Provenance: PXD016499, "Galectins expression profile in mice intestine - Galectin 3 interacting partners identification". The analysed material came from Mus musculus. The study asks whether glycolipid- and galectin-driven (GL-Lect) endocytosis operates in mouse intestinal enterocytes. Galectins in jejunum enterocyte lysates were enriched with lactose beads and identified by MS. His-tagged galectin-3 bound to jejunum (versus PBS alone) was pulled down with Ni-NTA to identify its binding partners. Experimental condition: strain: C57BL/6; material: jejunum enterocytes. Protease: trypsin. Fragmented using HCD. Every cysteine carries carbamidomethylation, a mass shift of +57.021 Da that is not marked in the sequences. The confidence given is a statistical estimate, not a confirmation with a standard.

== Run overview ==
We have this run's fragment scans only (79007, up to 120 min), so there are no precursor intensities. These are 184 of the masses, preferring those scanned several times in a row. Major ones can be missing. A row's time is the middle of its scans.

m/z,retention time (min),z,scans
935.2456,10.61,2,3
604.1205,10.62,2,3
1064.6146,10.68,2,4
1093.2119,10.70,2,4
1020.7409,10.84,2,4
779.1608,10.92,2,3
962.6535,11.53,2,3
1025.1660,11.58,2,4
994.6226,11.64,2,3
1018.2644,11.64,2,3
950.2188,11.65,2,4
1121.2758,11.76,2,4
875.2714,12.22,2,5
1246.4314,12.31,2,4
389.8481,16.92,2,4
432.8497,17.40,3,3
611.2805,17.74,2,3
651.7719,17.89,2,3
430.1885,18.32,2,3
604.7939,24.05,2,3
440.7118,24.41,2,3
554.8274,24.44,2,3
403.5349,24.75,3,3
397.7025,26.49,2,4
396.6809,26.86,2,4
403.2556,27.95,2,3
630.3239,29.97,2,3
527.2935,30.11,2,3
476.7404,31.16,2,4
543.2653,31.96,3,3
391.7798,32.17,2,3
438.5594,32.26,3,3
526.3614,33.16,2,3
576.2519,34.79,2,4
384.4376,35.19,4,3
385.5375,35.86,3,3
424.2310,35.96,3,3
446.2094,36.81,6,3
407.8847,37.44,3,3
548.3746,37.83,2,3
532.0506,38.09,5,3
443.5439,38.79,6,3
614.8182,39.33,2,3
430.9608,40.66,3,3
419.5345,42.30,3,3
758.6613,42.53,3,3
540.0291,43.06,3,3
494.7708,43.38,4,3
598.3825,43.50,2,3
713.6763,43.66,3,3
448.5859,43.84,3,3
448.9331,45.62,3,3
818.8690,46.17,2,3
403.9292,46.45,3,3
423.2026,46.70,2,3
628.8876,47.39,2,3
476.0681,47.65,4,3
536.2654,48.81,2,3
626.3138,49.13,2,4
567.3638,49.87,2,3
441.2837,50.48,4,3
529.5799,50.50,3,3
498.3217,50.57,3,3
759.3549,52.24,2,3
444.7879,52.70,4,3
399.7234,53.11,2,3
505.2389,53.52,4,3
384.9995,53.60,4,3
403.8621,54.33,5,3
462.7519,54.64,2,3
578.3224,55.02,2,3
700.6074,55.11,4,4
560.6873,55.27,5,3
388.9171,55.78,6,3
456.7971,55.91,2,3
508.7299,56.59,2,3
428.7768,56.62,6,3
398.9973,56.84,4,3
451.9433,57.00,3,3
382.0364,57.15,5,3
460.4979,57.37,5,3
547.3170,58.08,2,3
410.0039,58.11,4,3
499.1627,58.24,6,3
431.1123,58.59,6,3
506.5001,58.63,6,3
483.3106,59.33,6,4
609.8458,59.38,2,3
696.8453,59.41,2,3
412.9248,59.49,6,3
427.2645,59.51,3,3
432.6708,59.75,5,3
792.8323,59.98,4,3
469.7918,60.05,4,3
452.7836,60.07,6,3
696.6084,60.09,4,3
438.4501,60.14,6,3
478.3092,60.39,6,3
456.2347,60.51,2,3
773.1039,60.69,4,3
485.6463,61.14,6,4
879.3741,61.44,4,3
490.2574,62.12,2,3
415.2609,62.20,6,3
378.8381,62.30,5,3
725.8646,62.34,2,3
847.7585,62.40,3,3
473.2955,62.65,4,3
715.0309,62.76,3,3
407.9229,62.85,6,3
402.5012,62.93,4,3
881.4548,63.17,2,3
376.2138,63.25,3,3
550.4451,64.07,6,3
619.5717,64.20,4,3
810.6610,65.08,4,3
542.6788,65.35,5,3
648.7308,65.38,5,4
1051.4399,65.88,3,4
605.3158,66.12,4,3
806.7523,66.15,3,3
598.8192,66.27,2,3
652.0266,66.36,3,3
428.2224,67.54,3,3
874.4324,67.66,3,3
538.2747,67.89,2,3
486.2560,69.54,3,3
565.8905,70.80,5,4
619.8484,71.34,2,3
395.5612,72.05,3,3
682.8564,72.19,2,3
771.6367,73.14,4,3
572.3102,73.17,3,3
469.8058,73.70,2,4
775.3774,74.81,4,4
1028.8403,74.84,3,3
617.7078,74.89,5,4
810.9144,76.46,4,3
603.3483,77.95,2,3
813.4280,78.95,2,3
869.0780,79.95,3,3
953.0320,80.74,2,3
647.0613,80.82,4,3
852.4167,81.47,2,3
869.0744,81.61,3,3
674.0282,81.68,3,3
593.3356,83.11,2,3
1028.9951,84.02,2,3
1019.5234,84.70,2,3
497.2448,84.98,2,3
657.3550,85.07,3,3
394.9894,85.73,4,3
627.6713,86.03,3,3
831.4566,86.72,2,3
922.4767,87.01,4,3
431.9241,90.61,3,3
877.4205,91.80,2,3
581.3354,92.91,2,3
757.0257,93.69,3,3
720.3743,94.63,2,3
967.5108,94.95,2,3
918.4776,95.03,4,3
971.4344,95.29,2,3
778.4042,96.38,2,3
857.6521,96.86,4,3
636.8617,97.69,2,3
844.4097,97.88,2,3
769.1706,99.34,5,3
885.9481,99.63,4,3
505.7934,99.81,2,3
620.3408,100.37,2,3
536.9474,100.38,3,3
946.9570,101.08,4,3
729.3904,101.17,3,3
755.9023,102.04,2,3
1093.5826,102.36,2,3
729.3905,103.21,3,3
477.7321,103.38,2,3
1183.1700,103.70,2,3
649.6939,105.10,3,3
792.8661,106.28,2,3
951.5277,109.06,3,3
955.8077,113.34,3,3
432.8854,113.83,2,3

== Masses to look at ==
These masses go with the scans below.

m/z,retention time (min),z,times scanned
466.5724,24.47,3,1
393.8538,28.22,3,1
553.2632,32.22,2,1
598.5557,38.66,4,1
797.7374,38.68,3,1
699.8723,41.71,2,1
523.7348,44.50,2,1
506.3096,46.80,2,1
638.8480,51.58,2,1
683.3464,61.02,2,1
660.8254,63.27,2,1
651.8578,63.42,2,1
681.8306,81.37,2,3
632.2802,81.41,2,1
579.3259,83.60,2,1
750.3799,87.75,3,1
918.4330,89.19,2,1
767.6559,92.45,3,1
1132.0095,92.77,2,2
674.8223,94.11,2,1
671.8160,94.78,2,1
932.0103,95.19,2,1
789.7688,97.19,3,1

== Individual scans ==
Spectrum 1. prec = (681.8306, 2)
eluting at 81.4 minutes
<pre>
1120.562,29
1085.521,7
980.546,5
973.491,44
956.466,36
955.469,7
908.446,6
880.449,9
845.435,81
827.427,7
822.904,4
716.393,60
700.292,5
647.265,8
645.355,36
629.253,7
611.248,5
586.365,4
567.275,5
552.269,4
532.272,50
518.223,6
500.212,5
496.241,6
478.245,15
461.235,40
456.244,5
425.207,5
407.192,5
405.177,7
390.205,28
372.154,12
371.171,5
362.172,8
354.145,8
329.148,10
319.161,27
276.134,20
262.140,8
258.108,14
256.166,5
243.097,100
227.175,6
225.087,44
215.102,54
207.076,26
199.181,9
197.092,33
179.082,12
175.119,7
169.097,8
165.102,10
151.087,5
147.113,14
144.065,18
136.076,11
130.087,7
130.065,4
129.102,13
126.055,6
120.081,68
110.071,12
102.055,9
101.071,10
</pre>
Plausible peptides: {"(+42.01)-EAFQEALAAAGDK": "45%"}
Fragment annotation:
101.071	imm(Q)
102.055	imm(E)
120.081	imm(F)
129.102	y1-H2O
130.087	y1-NH3
144.065	a1
147.113	y1
215.102	a2
225.087	b2-H2O
243.097	b2
256.166	internal-ALA
258.108	internal-QE
262.140	y2
276.134	internal-FQ
319.161	y3
329.148	internal-QEA
362.172	a3
372.154	b3-H2O
405.177	internal-FQE
461.235	y5
478.245	y10-H2O 2+
500.212	b4-H2O
518.223	b4
532.272	y6
552.269	y11-NH3 2+
629.253	b5-H2O
645.355	y7
647.265	b5
700.292	b6-H2O
716.393	y8
827.427	y9-H2O
845.435	y9
956.466	y10-NH3
973.491	y10
1120.562	y11

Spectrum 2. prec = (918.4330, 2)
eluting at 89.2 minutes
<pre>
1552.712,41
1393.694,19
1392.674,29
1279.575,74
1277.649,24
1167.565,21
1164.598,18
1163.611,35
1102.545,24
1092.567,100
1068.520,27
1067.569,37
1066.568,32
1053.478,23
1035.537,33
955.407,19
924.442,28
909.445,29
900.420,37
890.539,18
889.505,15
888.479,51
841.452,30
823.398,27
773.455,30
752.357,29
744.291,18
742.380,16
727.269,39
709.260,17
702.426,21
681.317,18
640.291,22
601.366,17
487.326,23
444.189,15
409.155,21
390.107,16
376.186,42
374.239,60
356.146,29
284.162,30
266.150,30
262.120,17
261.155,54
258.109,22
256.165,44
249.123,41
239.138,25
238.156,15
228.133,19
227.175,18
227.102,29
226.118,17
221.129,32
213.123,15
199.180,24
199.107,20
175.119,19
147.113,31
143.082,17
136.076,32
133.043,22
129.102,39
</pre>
Plausible peptides: {"(+42.01)-QLCDNAGFDATNILNK": "65%"}
Fragment annotation:
129.102	y1-H2O
133.043	imm(C(cam))
143.082	a1
147.113	y1
199.180	internal-IL-CO
227.175	internal-IL
228.133	internal-NI
256.165	a2
261.155	y2
266.150	b2-H2O
284.162	b2
374.239	y3
390.107	internal-CDN
444.189	b3
487.326	y4
601.366	y5
702.426	y6
727.269	b6-NH3
744.291	b6
773.455	y7
888.479	y8
909.445	parent-H2O 2+
1035.537	y9
1092.567	y10
1163.611	y11
1277.649	y12
1392.674	y13
1552.712	y14

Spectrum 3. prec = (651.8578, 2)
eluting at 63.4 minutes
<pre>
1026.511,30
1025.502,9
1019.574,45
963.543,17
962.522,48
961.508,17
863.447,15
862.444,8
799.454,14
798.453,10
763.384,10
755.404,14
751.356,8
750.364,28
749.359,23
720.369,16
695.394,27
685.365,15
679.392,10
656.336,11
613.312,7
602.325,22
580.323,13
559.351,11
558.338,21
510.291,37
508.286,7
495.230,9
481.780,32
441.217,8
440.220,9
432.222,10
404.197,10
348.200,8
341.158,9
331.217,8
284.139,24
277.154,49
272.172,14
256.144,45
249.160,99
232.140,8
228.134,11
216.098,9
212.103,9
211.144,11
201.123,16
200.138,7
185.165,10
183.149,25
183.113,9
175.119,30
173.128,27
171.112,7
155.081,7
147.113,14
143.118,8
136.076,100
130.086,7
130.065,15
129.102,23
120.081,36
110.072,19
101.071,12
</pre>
Plausible peptides: {"(+26.02)-AWGPGLHGGIVGR": "70%"}
Fragment annotation:
110.072	imm(H)
175.119	y1
212.103	internal-GPG
228.134	internal-GGI
232.140	y2
256.144	a2
284.139	b2
341.158	b3
348.200	y7 2+
481.780	y10 2+
495.230	b5
510.291	y11 2+
558.338	y6
695.394	y7
1019.574	y11

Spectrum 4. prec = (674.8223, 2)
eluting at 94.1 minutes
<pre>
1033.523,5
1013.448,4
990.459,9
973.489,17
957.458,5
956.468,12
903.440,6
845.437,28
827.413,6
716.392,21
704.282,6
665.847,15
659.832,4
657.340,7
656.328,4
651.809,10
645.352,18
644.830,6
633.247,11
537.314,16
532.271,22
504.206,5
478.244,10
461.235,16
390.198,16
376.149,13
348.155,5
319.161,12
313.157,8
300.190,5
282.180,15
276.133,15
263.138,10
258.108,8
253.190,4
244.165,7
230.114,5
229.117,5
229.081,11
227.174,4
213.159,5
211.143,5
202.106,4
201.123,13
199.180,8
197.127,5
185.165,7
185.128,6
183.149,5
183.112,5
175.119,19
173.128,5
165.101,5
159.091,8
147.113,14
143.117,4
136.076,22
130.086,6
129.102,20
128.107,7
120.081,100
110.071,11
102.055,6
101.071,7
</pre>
Plausible peptides: {"(+27.99)-EAFQEALAAAGDK": "90%"}
Fragment annotation:
101.071	imm(Q)
102.055	imm(E)
120.081	imm(F)
129.102	y1-H2O
130.086	y1-NH3
147.113	y1
185.128	internal-AL
229.081	b2
230.114	internal-QE-CO
258.108	internal-QE
276.133	internal-FQ
319.161	y3
348.155	a3
376.149	b3
390.198	y4
461.235	y5
478.244	y10-H2O 2+
504.206	b4
532.271	y6
633.247	b5
645.352	y7
704.282	b6
716.392	y8
827.413	y9-H2O
845.437	y9
956.468	y10-NH3
973.489	y10
1013.448	b10-NH3

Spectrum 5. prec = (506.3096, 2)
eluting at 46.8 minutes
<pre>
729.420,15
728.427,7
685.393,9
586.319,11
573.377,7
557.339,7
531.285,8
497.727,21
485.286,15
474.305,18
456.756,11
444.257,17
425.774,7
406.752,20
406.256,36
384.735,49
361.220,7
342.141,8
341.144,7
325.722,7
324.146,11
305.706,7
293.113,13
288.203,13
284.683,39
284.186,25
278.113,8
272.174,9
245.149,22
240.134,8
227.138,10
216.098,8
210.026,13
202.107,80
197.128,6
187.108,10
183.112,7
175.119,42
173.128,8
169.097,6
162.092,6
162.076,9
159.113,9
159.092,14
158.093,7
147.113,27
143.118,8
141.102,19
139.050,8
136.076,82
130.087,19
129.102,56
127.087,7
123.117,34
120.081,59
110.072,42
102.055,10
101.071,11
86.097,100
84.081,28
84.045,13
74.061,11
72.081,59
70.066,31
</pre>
Plausible peptides: no peptide assigned

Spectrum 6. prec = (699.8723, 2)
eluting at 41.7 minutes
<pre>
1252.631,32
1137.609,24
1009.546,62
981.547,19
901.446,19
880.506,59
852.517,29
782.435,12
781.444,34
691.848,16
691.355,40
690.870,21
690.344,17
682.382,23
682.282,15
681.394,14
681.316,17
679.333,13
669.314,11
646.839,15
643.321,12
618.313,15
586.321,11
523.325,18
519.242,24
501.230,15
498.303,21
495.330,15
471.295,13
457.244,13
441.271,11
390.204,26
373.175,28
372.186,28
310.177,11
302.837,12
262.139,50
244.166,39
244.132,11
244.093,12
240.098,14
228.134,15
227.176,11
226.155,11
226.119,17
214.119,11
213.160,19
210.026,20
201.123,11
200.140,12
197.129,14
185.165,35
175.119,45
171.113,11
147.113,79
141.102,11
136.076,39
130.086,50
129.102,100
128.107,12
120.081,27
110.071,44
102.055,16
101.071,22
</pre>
Plausible peptides: {"IVREPWVEQDK": "99%"}
Fragment annotation:
101.071	imm(Q)
102.055	imm(E)
129.102	y1-H2O
130.086	y1-NH3
147.113	y1
185.165	a2
213.160	b2
244.093	internal-QD
244.132	y2-H2O
262.139	y2
372.186	y3-H2O
373.175	y3-NH3
390.204	y3
498.303	b4
501.230	y4-H2O
519.242	y4
618.313	y5
643.321	y10 2+
690.870	parent-H2O 2+
691.355	parent-NH3 2+
781.444	b6
880.506	b7
901.446	y7
981.547	a8
1009.546	b8
1137.609	b9
1252.631	b10

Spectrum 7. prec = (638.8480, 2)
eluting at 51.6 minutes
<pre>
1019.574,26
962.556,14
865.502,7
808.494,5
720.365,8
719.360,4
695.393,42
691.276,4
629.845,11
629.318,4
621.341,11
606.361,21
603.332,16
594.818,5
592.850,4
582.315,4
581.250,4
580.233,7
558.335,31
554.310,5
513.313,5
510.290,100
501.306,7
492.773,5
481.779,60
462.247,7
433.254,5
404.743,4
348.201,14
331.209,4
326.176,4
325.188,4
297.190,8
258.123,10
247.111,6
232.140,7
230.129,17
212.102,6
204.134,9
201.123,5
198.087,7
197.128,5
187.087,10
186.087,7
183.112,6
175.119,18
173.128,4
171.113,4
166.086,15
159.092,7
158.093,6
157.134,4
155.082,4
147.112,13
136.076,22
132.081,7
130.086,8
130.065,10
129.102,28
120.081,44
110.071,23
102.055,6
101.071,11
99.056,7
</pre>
Plausible peptides: {"AWGPGLHGGIVGR": "99%"}
Fragment annotation:
110.071	imm(H)
155.082	internal-GP
158.093	y1-NH3
159.092	imm(W)
171.113	internal-GL
175.119	y1
212.102	internal-GPG
230.129	a2
232.140	y2
258.123	b2
325.188	internal-GPGL
331.209	y3
348.201	y7 2+
404.743	y8 2+
433.254	y9 2+
462.247	internal-PGLHG
481.779	y10 2+
510.290	y11 2+
558.335	y6
594.818	y12-NH3 2+
603.332	y12 2+
629.845	parent-H2O 2+
695.393	y7
719.360	b7
865.502	y9
962.556	y10
1019.574	y11

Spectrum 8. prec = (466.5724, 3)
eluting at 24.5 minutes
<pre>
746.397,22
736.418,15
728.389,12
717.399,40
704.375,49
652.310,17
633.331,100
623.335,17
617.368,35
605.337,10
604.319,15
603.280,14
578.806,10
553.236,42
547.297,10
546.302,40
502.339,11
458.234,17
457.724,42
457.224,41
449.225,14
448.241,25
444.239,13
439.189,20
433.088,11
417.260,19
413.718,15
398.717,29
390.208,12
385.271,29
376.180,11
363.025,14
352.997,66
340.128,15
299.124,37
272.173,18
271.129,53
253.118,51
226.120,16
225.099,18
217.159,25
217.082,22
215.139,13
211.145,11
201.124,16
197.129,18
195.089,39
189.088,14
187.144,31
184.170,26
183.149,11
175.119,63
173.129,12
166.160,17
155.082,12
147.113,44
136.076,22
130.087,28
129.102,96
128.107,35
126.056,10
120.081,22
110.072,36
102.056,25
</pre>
Plausible peptides: {"SHDVNVEDLNKK": "99%"}
Fragment annotation:
102.056	imm(E)
110.072	imm(H)
129.102	y1-H2O
130.087	y1-NH3
147.113	y1
225.099	b2
340.128	b3
439.189	b4
502.339	y4
553.236	b5
578.806	y10-NH3 2+
617.368	y5
652.310	b6
728.389	y6-H2O
746.397	y6

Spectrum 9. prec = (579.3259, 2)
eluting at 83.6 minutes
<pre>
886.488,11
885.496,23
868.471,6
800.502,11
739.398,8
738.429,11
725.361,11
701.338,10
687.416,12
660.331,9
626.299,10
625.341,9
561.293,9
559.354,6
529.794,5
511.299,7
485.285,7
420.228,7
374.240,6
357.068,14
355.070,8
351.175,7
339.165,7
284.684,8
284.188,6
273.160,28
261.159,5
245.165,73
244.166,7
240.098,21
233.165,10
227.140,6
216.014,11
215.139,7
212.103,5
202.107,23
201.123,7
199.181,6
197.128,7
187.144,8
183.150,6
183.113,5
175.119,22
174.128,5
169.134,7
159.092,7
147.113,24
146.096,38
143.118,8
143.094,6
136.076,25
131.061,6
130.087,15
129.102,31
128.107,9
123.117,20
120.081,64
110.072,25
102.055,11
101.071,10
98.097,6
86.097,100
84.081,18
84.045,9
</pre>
Plausible peptides: {"(+26.02)-VFFINHNIK": "60%"}
Fragment annotation:
84.081	imm(K-NH3)
86.097	imm(L/I)
98.097	a1
110.072	imm(H)
120.081	imm(F)
129.102	y1-H2O
130.087	y1-NH3
147.113	y1
233.165	internal-FI-CO
245.165	a2
261.159	internal-FI
273.160	b2
374.240	y3
420.228	b3
511.299	y4
625.341	y5
738.429	y6
868.471	y7-NH3
885.496	y7

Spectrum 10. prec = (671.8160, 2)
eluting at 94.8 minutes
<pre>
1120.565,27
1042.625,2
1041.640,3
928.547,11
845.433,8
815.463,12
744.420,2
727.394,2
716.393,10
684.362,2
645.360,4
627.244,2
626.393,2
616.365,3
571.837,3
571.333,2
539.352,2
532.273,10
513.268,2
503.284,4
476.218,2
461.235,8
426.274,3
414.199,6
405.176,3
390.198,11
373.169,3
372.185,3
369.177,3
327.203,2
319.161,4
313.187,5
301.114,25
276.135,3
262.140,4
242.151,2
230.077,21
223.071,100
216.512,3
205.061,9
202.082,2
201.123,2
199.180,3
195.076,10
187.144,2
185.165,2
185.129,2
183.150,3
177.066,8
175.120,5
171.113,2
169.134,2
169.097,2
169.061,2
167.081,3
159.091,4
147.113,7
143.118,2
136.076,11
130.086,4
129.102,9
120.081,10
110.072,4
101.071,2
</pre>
Relative to scan 4, this peptide measures about 6.01 Da lighter. The peaks in common include that scan's y1, y3, y4, y5, y6, y7, y8 and y9. Moved by the same mass: that scan's b2 to 223.071, b5 to 627.244.
Plausible peptides: {"EAFQEALAAAGDK with a sodium ion in place of a proton (+21.982 Da) (unlocalised)": "90%"}
Fragment annotation:
101.071	imm(Q)
120.081	imm(F)
129.102	y1-H2O
130.086	y1-NH3
147.113	y1
185.129	internal-AL
195.076	a2
205.061	b2-H2O
223.071	b2
262.140	y2
276.135	internal-FQ
319.161	y3
327.203	internal-ALAA
372.185	y4-H2O
373.169	y4-NH3
390.198	y4
405.176	internal-FQE
461.235	y5
476.218	internal-AFQE
532.273	y6
627.244	b5
645.360	y7
716.393	y8
845.433	y9
1120.565	y11

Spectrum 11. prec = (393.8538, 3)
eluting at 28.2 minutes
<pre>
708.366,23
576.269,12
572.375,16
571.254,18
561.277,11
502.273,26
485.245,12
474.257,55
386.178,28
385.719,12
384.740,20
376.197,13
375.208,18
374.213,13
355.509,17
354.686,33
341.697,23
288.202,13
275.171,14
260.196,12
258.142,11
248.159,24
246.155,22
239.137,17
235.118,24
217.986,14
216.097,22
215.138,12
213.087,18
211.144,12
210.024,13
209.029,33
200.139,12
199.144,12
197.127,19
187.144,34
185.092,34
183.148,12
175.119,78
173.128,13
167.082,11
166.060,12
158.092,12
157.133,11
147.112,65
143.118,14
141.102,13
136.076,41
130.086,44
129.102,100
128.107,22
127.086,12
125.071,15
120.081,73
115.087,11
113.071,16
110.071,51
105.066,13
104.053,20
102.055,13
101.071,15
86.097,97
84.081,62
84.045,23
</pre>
Plausible peptides: {"DPAGMPHPETK": "99%"}
Fragment annotation:
84.045	imm(E-H2O)
84.081	imm(K-NH3)
102.055	imm(E)
104.053	imm(M)
110.071	imm(H)
129.102	y1-H2O
130.086	y1-NH3
147.112	y1
185.092	a2
213.087	b2
248.159	y2
354.686	y6 2+
355.509	y10 3+
474.257	y4
708.366	y6

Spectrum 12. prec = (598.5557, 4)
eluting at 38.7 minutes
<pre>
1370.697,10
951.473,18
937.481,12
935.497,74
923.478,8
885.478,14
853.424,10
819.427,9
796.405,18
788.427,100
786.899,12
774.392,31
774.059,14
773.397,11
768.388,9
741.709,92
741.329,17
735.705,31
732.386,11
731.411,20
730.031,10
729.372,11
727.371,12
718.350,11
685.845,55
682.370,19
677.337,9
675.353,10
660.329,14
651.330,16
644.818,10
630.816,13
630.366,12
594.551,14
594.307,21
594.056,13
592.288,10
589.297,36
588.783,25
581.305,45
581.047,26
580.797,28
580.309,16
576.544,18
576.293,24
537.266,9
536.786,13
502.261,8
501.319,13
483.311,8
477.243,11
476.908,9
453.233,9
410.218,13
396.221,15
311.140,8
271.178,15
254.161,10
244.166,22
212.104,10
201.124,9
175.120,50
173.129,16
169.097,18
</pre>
Plausible peptides: {"APPRPYHTTPNSHFGTENVLR": "99%"}
Fragment annotation:
169.097	b2
175.120	y1
212.104	internal-PN
254.161	internal-PR
271.178	y2-NH3
410.218	b7 2+
501.319	y4
502.261	b9-H2O 2+
536.786	y9 2+
580.797	y20 4+
581.047	y20 4+ 13C
594.056	parent-H2O 4+
594.307	parent-NH3 4+
630.366	y5
651.330	b12-H2O 2+
660.329	b12 2+
677.337	y12-NH3 2+
682.370	b6
685.845	y12 2+
727.371	y13-H2O 2+
731.411	y6
741.709	y19 3+
774.059	y20 3+
774.392	y20 3+ 13C
786.899	y14 2+
788.427	y7
819.427	b7
935.497	y8
1370.697	y12

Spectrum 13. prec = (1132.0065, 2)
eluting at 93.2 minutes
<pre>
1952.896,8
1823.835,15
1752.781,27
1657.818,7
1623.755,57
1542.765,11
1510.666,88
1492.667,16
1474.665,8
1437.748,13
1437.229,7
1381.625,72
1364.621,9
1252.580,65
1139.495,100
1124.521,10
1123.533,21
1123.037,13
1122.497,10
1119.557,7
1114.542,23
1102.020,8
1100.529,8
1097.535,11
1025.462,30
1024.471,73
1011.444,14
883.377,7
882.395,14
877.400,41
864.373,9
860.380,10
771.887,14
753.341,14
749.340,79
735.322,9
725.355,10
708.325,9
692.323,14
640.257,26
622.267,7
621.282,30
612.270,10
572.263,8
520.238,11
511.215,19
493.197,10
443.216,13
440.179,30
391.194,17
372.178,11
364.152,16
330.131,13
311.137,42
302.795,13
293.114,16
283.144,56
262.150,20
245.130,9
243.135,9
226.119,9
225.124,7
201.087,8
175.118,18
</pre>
Plausible peptides: {"FYEAELEELDFQGATEESR": "99%"}
Fragment annotation:
175.118	y1
201.087	internal-EA
225.124	internal-EL-H2O
243.135	internal-EL
262.150	y2
283.144	a2
293.114	internal-YE
311.137	b2
330.131	internal-EAE
364.152	internal-YEA
372.178	internal-ELE
391.194	y3
440.179	b3
443.216	internal-EAEL
511.215	b4
520.238	y4
612.270	a5
621.282	y5
640.257	b5
692.323	y6
725.355	a6
735.322	b6-H2O
749.340	y7
753.341	b6
860.380	y8-NH3
864.373	b7-H2O
877.400	y8
882.395	b7
1011.444	b8
1024.471	y9
1124.521	b9
1139.495	y10
1252.580	y11
1364.621	y12-NH3
1381.625	y12
1492.667	y13-H2O
1510.666	y13
1623.755	y14
1752.781	y15
1823.835	y16
1952.896	y17

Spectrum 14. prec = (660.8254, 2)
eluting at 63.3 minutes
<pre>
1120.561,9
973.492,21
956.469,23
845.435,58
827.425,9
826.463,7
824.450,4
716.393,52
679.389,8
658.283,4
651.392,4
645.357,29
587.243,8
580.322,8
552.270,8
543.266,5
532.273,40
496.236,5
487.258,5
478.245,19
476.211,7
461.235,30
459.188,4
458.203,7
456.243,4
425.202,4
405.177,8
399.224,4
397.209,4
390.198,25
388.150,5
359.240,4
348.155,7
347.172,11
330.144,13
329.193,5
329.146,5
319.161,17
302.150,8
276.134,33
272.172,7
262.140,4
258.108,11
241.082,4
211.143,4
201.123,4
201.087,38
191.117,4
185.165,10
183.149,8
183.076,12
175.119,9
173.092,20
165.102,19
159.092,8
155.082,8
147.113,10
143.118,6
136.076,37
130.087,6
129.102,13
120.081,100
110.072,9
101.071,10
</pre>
Relative to scan 10, this peptide measures about 21.98 Da lighter. Recurring here: that scan's y3, y4, y5, y6, y7, y8, y9 and y11. Shifted by that mass: that scan's b2 to 201.087.
Plausible peptides: {"EAFQEALAAAGDK": "99%"}
Fragment annotation:
101.071	imm(Q)
120.081	imm(F)
129.102	y1-H2O
130.087	y1-NH3
147.113	y1
173.092	a2
183.076	b2-H2O
201.087	b2
258.108	internal-QE
262.140	y2
276.134	internal-FQ
319.161	y3
329.146	internal-QEA
330.144	b3-H2O
347.172	internal-AFQ
348.155	b3
390.198	y4
405.177	internal-FQE
458.203	b4-H2O
459.188	b4-NH3
461.235	y5
476.211	b4
478.245	y10-H2O 2+
532.273	y6
552.270	y11-NH3 2+
587.243	b5-H2O
645.357	y7
658.283	b6-H2O
716.393	y8
827.425	y9-H2O
845.435	y9
956.469	y10-NH3
973.492	y10
1120.561	y11

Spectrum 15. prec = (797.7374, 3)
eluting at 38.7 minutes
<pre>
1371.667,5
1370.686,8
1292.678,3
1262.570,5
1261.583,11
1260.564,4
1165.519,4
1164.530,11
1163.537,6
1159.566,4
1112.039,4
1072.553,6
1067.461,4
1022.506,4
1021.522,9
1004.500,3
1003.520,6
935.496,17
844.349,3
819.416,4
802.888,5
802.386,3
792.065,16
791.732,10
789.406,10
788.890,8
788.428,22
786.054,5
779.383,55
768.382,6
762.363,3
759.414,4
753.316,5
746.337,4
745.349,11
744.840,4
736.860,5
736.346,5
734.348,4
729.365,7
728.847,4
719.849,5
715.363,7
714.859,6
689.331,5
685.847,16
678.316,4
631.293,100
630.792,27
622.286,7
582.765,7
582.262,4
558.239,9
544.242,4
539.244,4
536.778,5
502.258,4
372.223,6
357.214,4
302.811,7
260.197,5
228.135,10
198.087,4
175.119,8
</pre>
Same neutral mass as scan 12, at another charge and at about the same time. The peaks in common include that scan's b7, y1, y7, y8, y9 2+, y12 and y12 2+.
Plausible peptides: {"APPRPYHTTPNSHFGTENVLR": "90%"}
Fragment annotation:
175.119	y1
502.258	b9-H2O 2+
536.778	y9 2+
685.847	y12 2+
719.849	b13-H2O 2+
728.847	b13 2+
788.428	y7
791.732	parent-H2O 3+
792.065	parent-NH3 3+
802.386	b14 2+
802.888	b14 2+ 13C
819.416	b7
935.496	y8
1003.520	b9-H2O
1004.500	b9-NH3
1021.522	b9
1072.553	y9
1112.039	y19 2+
1159.566	y10
1370.686	y12

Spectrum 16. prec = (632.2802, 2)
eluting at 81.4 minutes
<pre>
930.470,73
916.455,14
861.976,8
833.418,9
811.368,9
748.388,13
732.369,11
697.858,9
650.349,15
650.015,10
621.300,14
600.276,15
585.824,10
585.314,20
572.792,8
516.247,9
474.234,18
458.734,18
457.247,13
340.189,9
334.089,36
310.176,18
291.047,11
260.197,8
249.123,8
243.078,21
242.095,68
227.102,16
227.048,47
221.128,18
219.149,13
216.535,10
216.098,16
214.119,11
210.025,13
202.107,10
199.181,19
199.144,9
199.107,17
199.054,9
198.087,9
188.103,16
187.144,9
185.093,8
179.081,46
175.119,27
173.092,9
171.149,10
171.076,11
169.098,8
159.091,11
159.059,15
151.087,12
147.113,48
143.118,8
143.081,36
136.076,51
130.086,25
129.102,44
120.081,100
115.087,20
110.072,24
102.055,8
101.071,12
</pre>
Plausible peptides: {"(+42.01)-CMPTFQFYK": "80%"}
Fragment annotation:
101.071	imm(Q)
120.081	imm(F)
129.102	y1-H2O
130.086	y1-NH3
136.076	imm(Y)
147.113	y1
310.176	y2
334.089	b2
457.247	y3
474.234	internal-PTFQ
621.300	internal-PTFQF
732.369	y5
833.418	y6
930.470	y7

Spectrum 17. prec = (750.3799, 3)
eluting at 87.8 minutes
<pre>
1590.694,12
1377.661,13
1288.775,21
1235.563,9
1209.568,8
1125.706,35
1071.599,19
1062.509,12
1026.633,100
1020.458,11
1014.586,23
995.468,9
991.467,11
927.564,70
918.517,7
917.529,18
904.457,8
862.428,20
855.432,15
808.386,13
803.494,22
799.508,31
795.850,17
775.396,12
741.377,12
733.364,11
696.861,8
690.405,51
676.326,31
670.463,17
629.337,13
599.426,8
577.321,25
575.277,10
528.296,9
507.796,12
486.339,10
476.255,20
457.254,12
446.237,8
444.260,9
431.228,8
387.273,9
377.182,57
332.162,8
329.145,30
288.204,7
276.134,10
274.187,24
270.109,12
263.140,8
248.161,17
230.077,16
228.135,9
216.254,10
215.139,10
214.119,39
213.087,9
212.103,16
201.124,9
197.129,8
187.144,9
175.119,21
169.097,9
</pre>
Plausible peptides: {"KIW(+15.99)CFGPDGTGPNILTDITK": "70%"}
Fragment annotation:
214.119	b3-NH3 2+
248.161	y2
270.109	internal-GPD
444.260	b3
507.796	y9 2+
577.321	y5
690.405	y6
741.377	y15-NH3 2+
803.494	y7
808.386	b6
917.529	y8
995.468	y18-H2O 2+
1014.586	y9
1020.458	b8
1071.599	y10
1235.563	b11

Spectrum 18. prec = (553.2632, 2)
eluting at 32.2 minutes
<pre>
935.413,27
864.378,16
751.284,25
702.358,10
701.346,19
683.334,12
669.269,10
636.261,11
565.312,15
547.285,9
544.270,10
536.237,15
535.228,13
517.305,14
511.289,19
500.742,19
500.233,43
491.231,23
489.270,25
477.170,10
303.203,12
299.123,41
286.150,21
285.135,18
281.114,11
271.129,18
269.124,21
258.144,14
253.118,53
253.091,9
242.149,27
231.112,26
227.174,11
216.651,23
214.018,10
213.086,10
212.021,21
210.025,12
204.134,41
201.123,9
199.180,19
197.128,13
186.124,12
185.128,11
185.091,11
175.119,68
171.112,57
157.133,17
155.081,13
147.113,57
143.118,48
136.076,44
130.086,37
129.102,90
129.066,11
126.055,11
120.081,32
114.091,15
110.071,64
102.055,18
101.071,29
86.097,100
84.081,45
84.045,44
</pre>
Plausible peptides: {"VAALDCAEEK": "99%"}
Fragment annotation:
84.045	imm(E-H2O)
84.081	imm(K-NH3)
86.097	imm(L/I)
102.055	imm(E)
129.102	y1-H2O
130.086	y1-NH3
143.118	a2
147.113	y1
171.112	b2
242.149	b3
258.144	y2-H2O
636.261	y5
751.284	y6
864.378	y7
935.413	y8

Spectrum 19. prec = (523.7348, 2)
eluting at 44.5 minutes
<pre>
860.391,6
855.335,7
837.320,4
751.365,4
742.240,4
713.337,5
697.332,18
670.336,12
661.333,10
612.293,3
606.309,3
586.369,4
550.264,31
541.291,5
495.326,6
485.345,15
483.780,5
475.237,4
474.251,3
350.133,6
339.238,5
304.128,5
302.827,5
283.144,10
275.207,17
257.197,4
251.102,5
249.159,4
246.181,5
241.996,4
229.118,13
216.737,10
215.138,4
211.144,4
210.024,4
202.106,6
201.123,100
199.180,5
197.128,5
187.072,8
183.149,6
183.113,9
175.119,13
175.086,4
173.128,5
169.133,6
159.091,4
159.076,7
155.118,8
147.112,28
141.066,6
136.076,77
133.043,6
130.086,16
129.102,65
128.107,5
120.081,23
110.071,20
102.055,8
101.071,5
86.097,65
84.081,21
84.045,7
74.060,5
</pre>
Plausible peptides: {"ADYFGSCVK": "99%"}
Fragment annotation:
84.081	imm(K-NH3)
120.081	imm(F)
129.102	y1-H2O
130.086	y1-NH3
133.043	imm(C(cam))
136.076	imm(Y)
147.112	y1
159.076	a2
187.072	b2
246.181	y2
350.133	b3
475.237	y4-H2O
550.264	y5
697.332	y6
860.391	y7

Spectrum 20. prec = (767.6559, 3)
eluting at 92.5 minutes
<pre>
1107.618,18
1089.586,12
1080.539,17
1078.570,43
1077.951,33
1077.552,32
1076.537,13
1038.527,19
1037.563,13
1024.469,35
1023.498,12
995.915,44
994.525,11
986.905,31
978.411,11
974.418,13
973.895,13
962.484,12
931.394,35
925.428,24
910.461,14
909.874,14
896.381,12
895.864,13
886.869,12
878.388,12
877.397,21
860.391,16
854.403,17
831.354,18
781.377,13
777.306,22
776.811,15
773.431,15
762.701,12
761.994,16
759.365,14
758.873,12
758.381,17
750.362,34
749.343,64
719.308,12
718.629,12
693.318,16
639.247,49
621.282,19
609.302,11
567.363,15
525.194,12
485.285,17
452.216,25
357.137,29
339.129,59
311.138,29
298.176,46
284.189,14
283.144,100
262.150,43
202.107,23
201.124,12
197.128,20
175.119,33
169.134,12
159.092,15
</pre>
Against scan 13, this peptide measures about 37.95 Da heavier. The peaks in common include that scan's b2, y1, y2, y5, y7, y8 and y9.
Plausible peptides: {"FYEAELEELDFQGATEESR, carrying a calcium ion in place of two protons (+37.947 Da) at an undetermined site": "90%"}
Fragment annotation:
175.119	y1
262.150	y2
283.144	a2
311.138	b2
621.282	y5
718.629	y18 3+
749.343	y7
831.354	y14 2+
877.397	y8
886.869	y15-H2O 2+
895.864	y15 2+
931.394	y16 2+
986.905	y17-H2O 2+
995.915	y17 2+
1024.469	y9

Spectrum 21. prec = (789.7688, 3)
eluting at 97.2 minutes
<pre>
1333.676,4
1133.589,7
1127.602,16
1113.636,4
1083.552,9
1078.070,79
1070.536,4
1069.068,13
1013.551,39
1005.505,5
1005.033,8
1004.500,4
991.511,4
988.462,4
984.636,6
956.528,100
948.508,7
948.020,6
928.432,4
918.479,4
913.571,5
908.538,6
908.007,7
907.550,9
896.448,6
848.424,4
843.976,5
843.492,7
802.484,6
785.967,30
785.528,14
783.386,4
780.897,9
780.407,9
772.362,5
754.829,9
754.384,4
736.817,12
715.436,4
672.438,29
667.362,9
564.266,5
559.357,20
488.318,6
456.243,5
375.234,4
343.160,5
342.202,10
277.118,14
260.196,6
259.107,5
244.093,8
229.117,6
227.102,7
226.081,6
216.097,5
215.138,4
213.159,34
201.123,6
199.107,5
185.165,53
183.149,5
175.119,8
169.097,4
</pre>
Plausible peptides: {"IVENPEDSRTLEAQIIALTVR": "99%"}
Fragment annotation:
175.119	y1
185.165	a2
199.107	internal-PE-CO
201.123	internal-TV
213.159	b2
215.138	internal-TL
216.097	internal-EN-CO
226.081	internal-EN-H2O
227.102	internal-PE
229.117	internal-VE
244.093	internal-EN
342.202	b3
343.160	internal-VEN
375.234	y3
456.243	b4
488.318	y4
559.357	y5
672.438	y6
783.386	b14-NH3 2+
785.528	y7
785.967	y14 2+
843.492	y15 2+
848.424	b15 2+
896.448	b16-NH3 2+
908.007	y16 2+
913.571	y8
948.020	y17-NH3 2+
956.528	y17 2+
1005.033	y18-NH3 2+
1013.551	y18 2+
1069.068	y19-H2O 2+
1078.070	y19 2+
1127.602	y20 2+

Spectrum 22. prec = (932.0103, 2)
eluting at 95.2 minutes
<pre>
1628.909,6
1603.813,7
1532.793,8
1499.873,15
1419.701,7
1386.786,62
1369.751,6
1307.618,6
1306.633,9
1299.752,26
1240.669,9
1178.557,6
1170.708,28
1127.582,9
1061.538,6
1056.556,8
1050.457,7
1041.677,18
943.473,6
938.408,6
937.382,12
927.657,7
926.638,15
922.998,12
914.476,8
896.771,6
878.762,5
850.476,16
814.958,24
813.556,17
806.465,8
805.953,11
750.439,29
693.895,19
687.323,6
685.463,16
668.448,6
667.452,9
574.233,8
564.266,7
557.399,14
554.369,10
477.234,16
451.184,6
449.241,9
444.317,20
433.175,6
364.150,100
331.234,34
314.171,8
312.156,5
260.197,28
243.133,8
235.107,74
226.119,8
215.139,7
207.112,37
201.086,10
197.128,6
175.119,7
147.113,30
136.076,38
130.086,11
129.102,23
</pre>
Plausible peptides: {"YAELSEEDLKQLLALK": "99%"}
Fragment annotation:
129.102	y1-H2O
130.086	y1-NH3
136.076	imm(Y)
147.113	y1
201.086	internal-AE
207.112	a2
215.139	internal-EL-CO
235.107	b2
243.133	internal-EL
260.197	y2
314.171	internal-AEL
331.234	y3
364.150	b3
444.317	y4
449.241	a4
477.234	b4
557.399	y5
564.266	b5
685.463	y6
693.895	y12 2+
750.439	y13 2+
805.953	y14-H2O 2+
813.556	y7
814.958	y14 2+
850.476	y15 2+
922.998	parent-H2O 2+
926.638	y8
937.382	b8
1050.457	b9
1170.708	y10
1178.557	b10
1299.752	y11
1369.751	y12-NH3
1386.786	y12
1419.701	b12
1499.873	y13
1532.793	b13
1603.813	b14
1628.909	y14

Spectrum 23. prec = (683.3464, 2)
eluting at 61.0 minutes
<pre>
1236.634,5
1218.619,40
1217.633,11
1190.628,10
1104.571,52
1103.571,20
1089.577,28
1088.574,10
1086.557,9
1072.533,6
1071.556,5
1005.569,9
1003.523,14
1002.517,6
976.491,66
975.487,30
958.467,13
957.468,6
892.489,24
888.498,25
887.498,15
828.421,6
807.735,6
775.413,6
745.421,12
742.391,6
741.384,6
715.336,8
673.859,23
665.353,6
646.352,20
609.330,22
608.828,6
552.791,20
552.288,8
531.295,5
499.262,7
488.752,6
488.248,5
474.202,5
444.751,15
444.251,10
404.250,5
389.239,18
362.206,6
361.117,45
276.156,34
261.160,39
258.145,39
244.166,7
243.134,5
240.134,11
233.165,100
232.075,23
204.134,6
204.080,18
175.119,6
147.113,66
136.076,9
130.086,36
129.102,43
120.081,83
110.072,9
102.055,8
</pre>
Plausible peptides: {"CAEIFVGGQSIGK": "99%"}
Fragment annotation:
102.055	imm(E)
120.081	imm(F)
129.102	y1-H2O
130.086	y1-NH3
147.113	y1
204.080	a2
204.134	y2
232.075	b2
240.134	internal-SIG-H2O
258.145	internal-SIG
361.117	b3
404.250	y4
474.202	b4
646.352	y7
745.421	y8
892.489	y9
1005.569	y10
Probably mixed in: FLTDLRNDIEK [z=2] - b2 261.160, y2 276.156, b3 362.206, y3 389.239, y7 887.498, b8 975.487, y8 1002.517, b9 1088.574, y9 1103.571

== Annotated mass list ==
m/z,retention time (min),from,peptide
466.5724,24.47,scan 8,SHDVNVEDLNKK
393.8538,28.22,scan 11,DPAGMPHPETK
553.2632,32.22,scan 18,VAALDCAEEK
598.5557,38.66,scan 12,APPRPYHTTPNSHFGTENVLR
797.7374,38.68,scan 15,APPRPYHTTPNSHFGTENVLR
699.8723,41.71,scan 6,IVREPWVEQDK
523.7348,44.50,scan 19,ADYFGSCVK
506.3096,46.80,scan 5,not assigned
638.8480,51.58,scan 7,AWGPGLHGGIVGR
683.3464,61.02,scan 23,CAEIFVGGQSIGK
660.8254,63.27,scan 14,EAFQEALAAAGDK
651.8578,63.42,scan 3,(+26.02)-AWGPGLHGGIVGR (uncertain)
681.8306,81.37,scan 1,(+42.01)-EAFQEALAAAGDK (only a guess)
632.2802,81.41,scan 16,(+42.01)-CMPTFQFYK (uncertain)
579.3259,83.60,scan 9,(+26.02)-VFFINHNIK (uncertain)
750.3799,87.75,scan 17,KIW(+15.99)CFGPDGTGPNILTDITK (uncertain)
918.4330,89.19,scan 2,(+42.01)-QLCDNAGFDATNILNK (uncertain)
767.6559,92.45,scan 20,FYEAELEELDFQGATEESR with a calcium ion in place of two protons (+37.947 Da) (unlocalised)
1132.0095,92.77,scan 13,FYEAELEELDFQGATEESR
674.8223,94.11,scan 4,(+27.99)-EAFQEALAAAGDK
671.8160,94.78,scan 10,"EAFQEALAAAGDK, carrying a sodium ion in place of a proton (+21.982 Da) at an undetermined site"
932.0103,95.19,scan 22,YAELSEEDLKQLLALK
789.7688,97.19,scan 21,IVENPEDSRTLEAQIIALTVR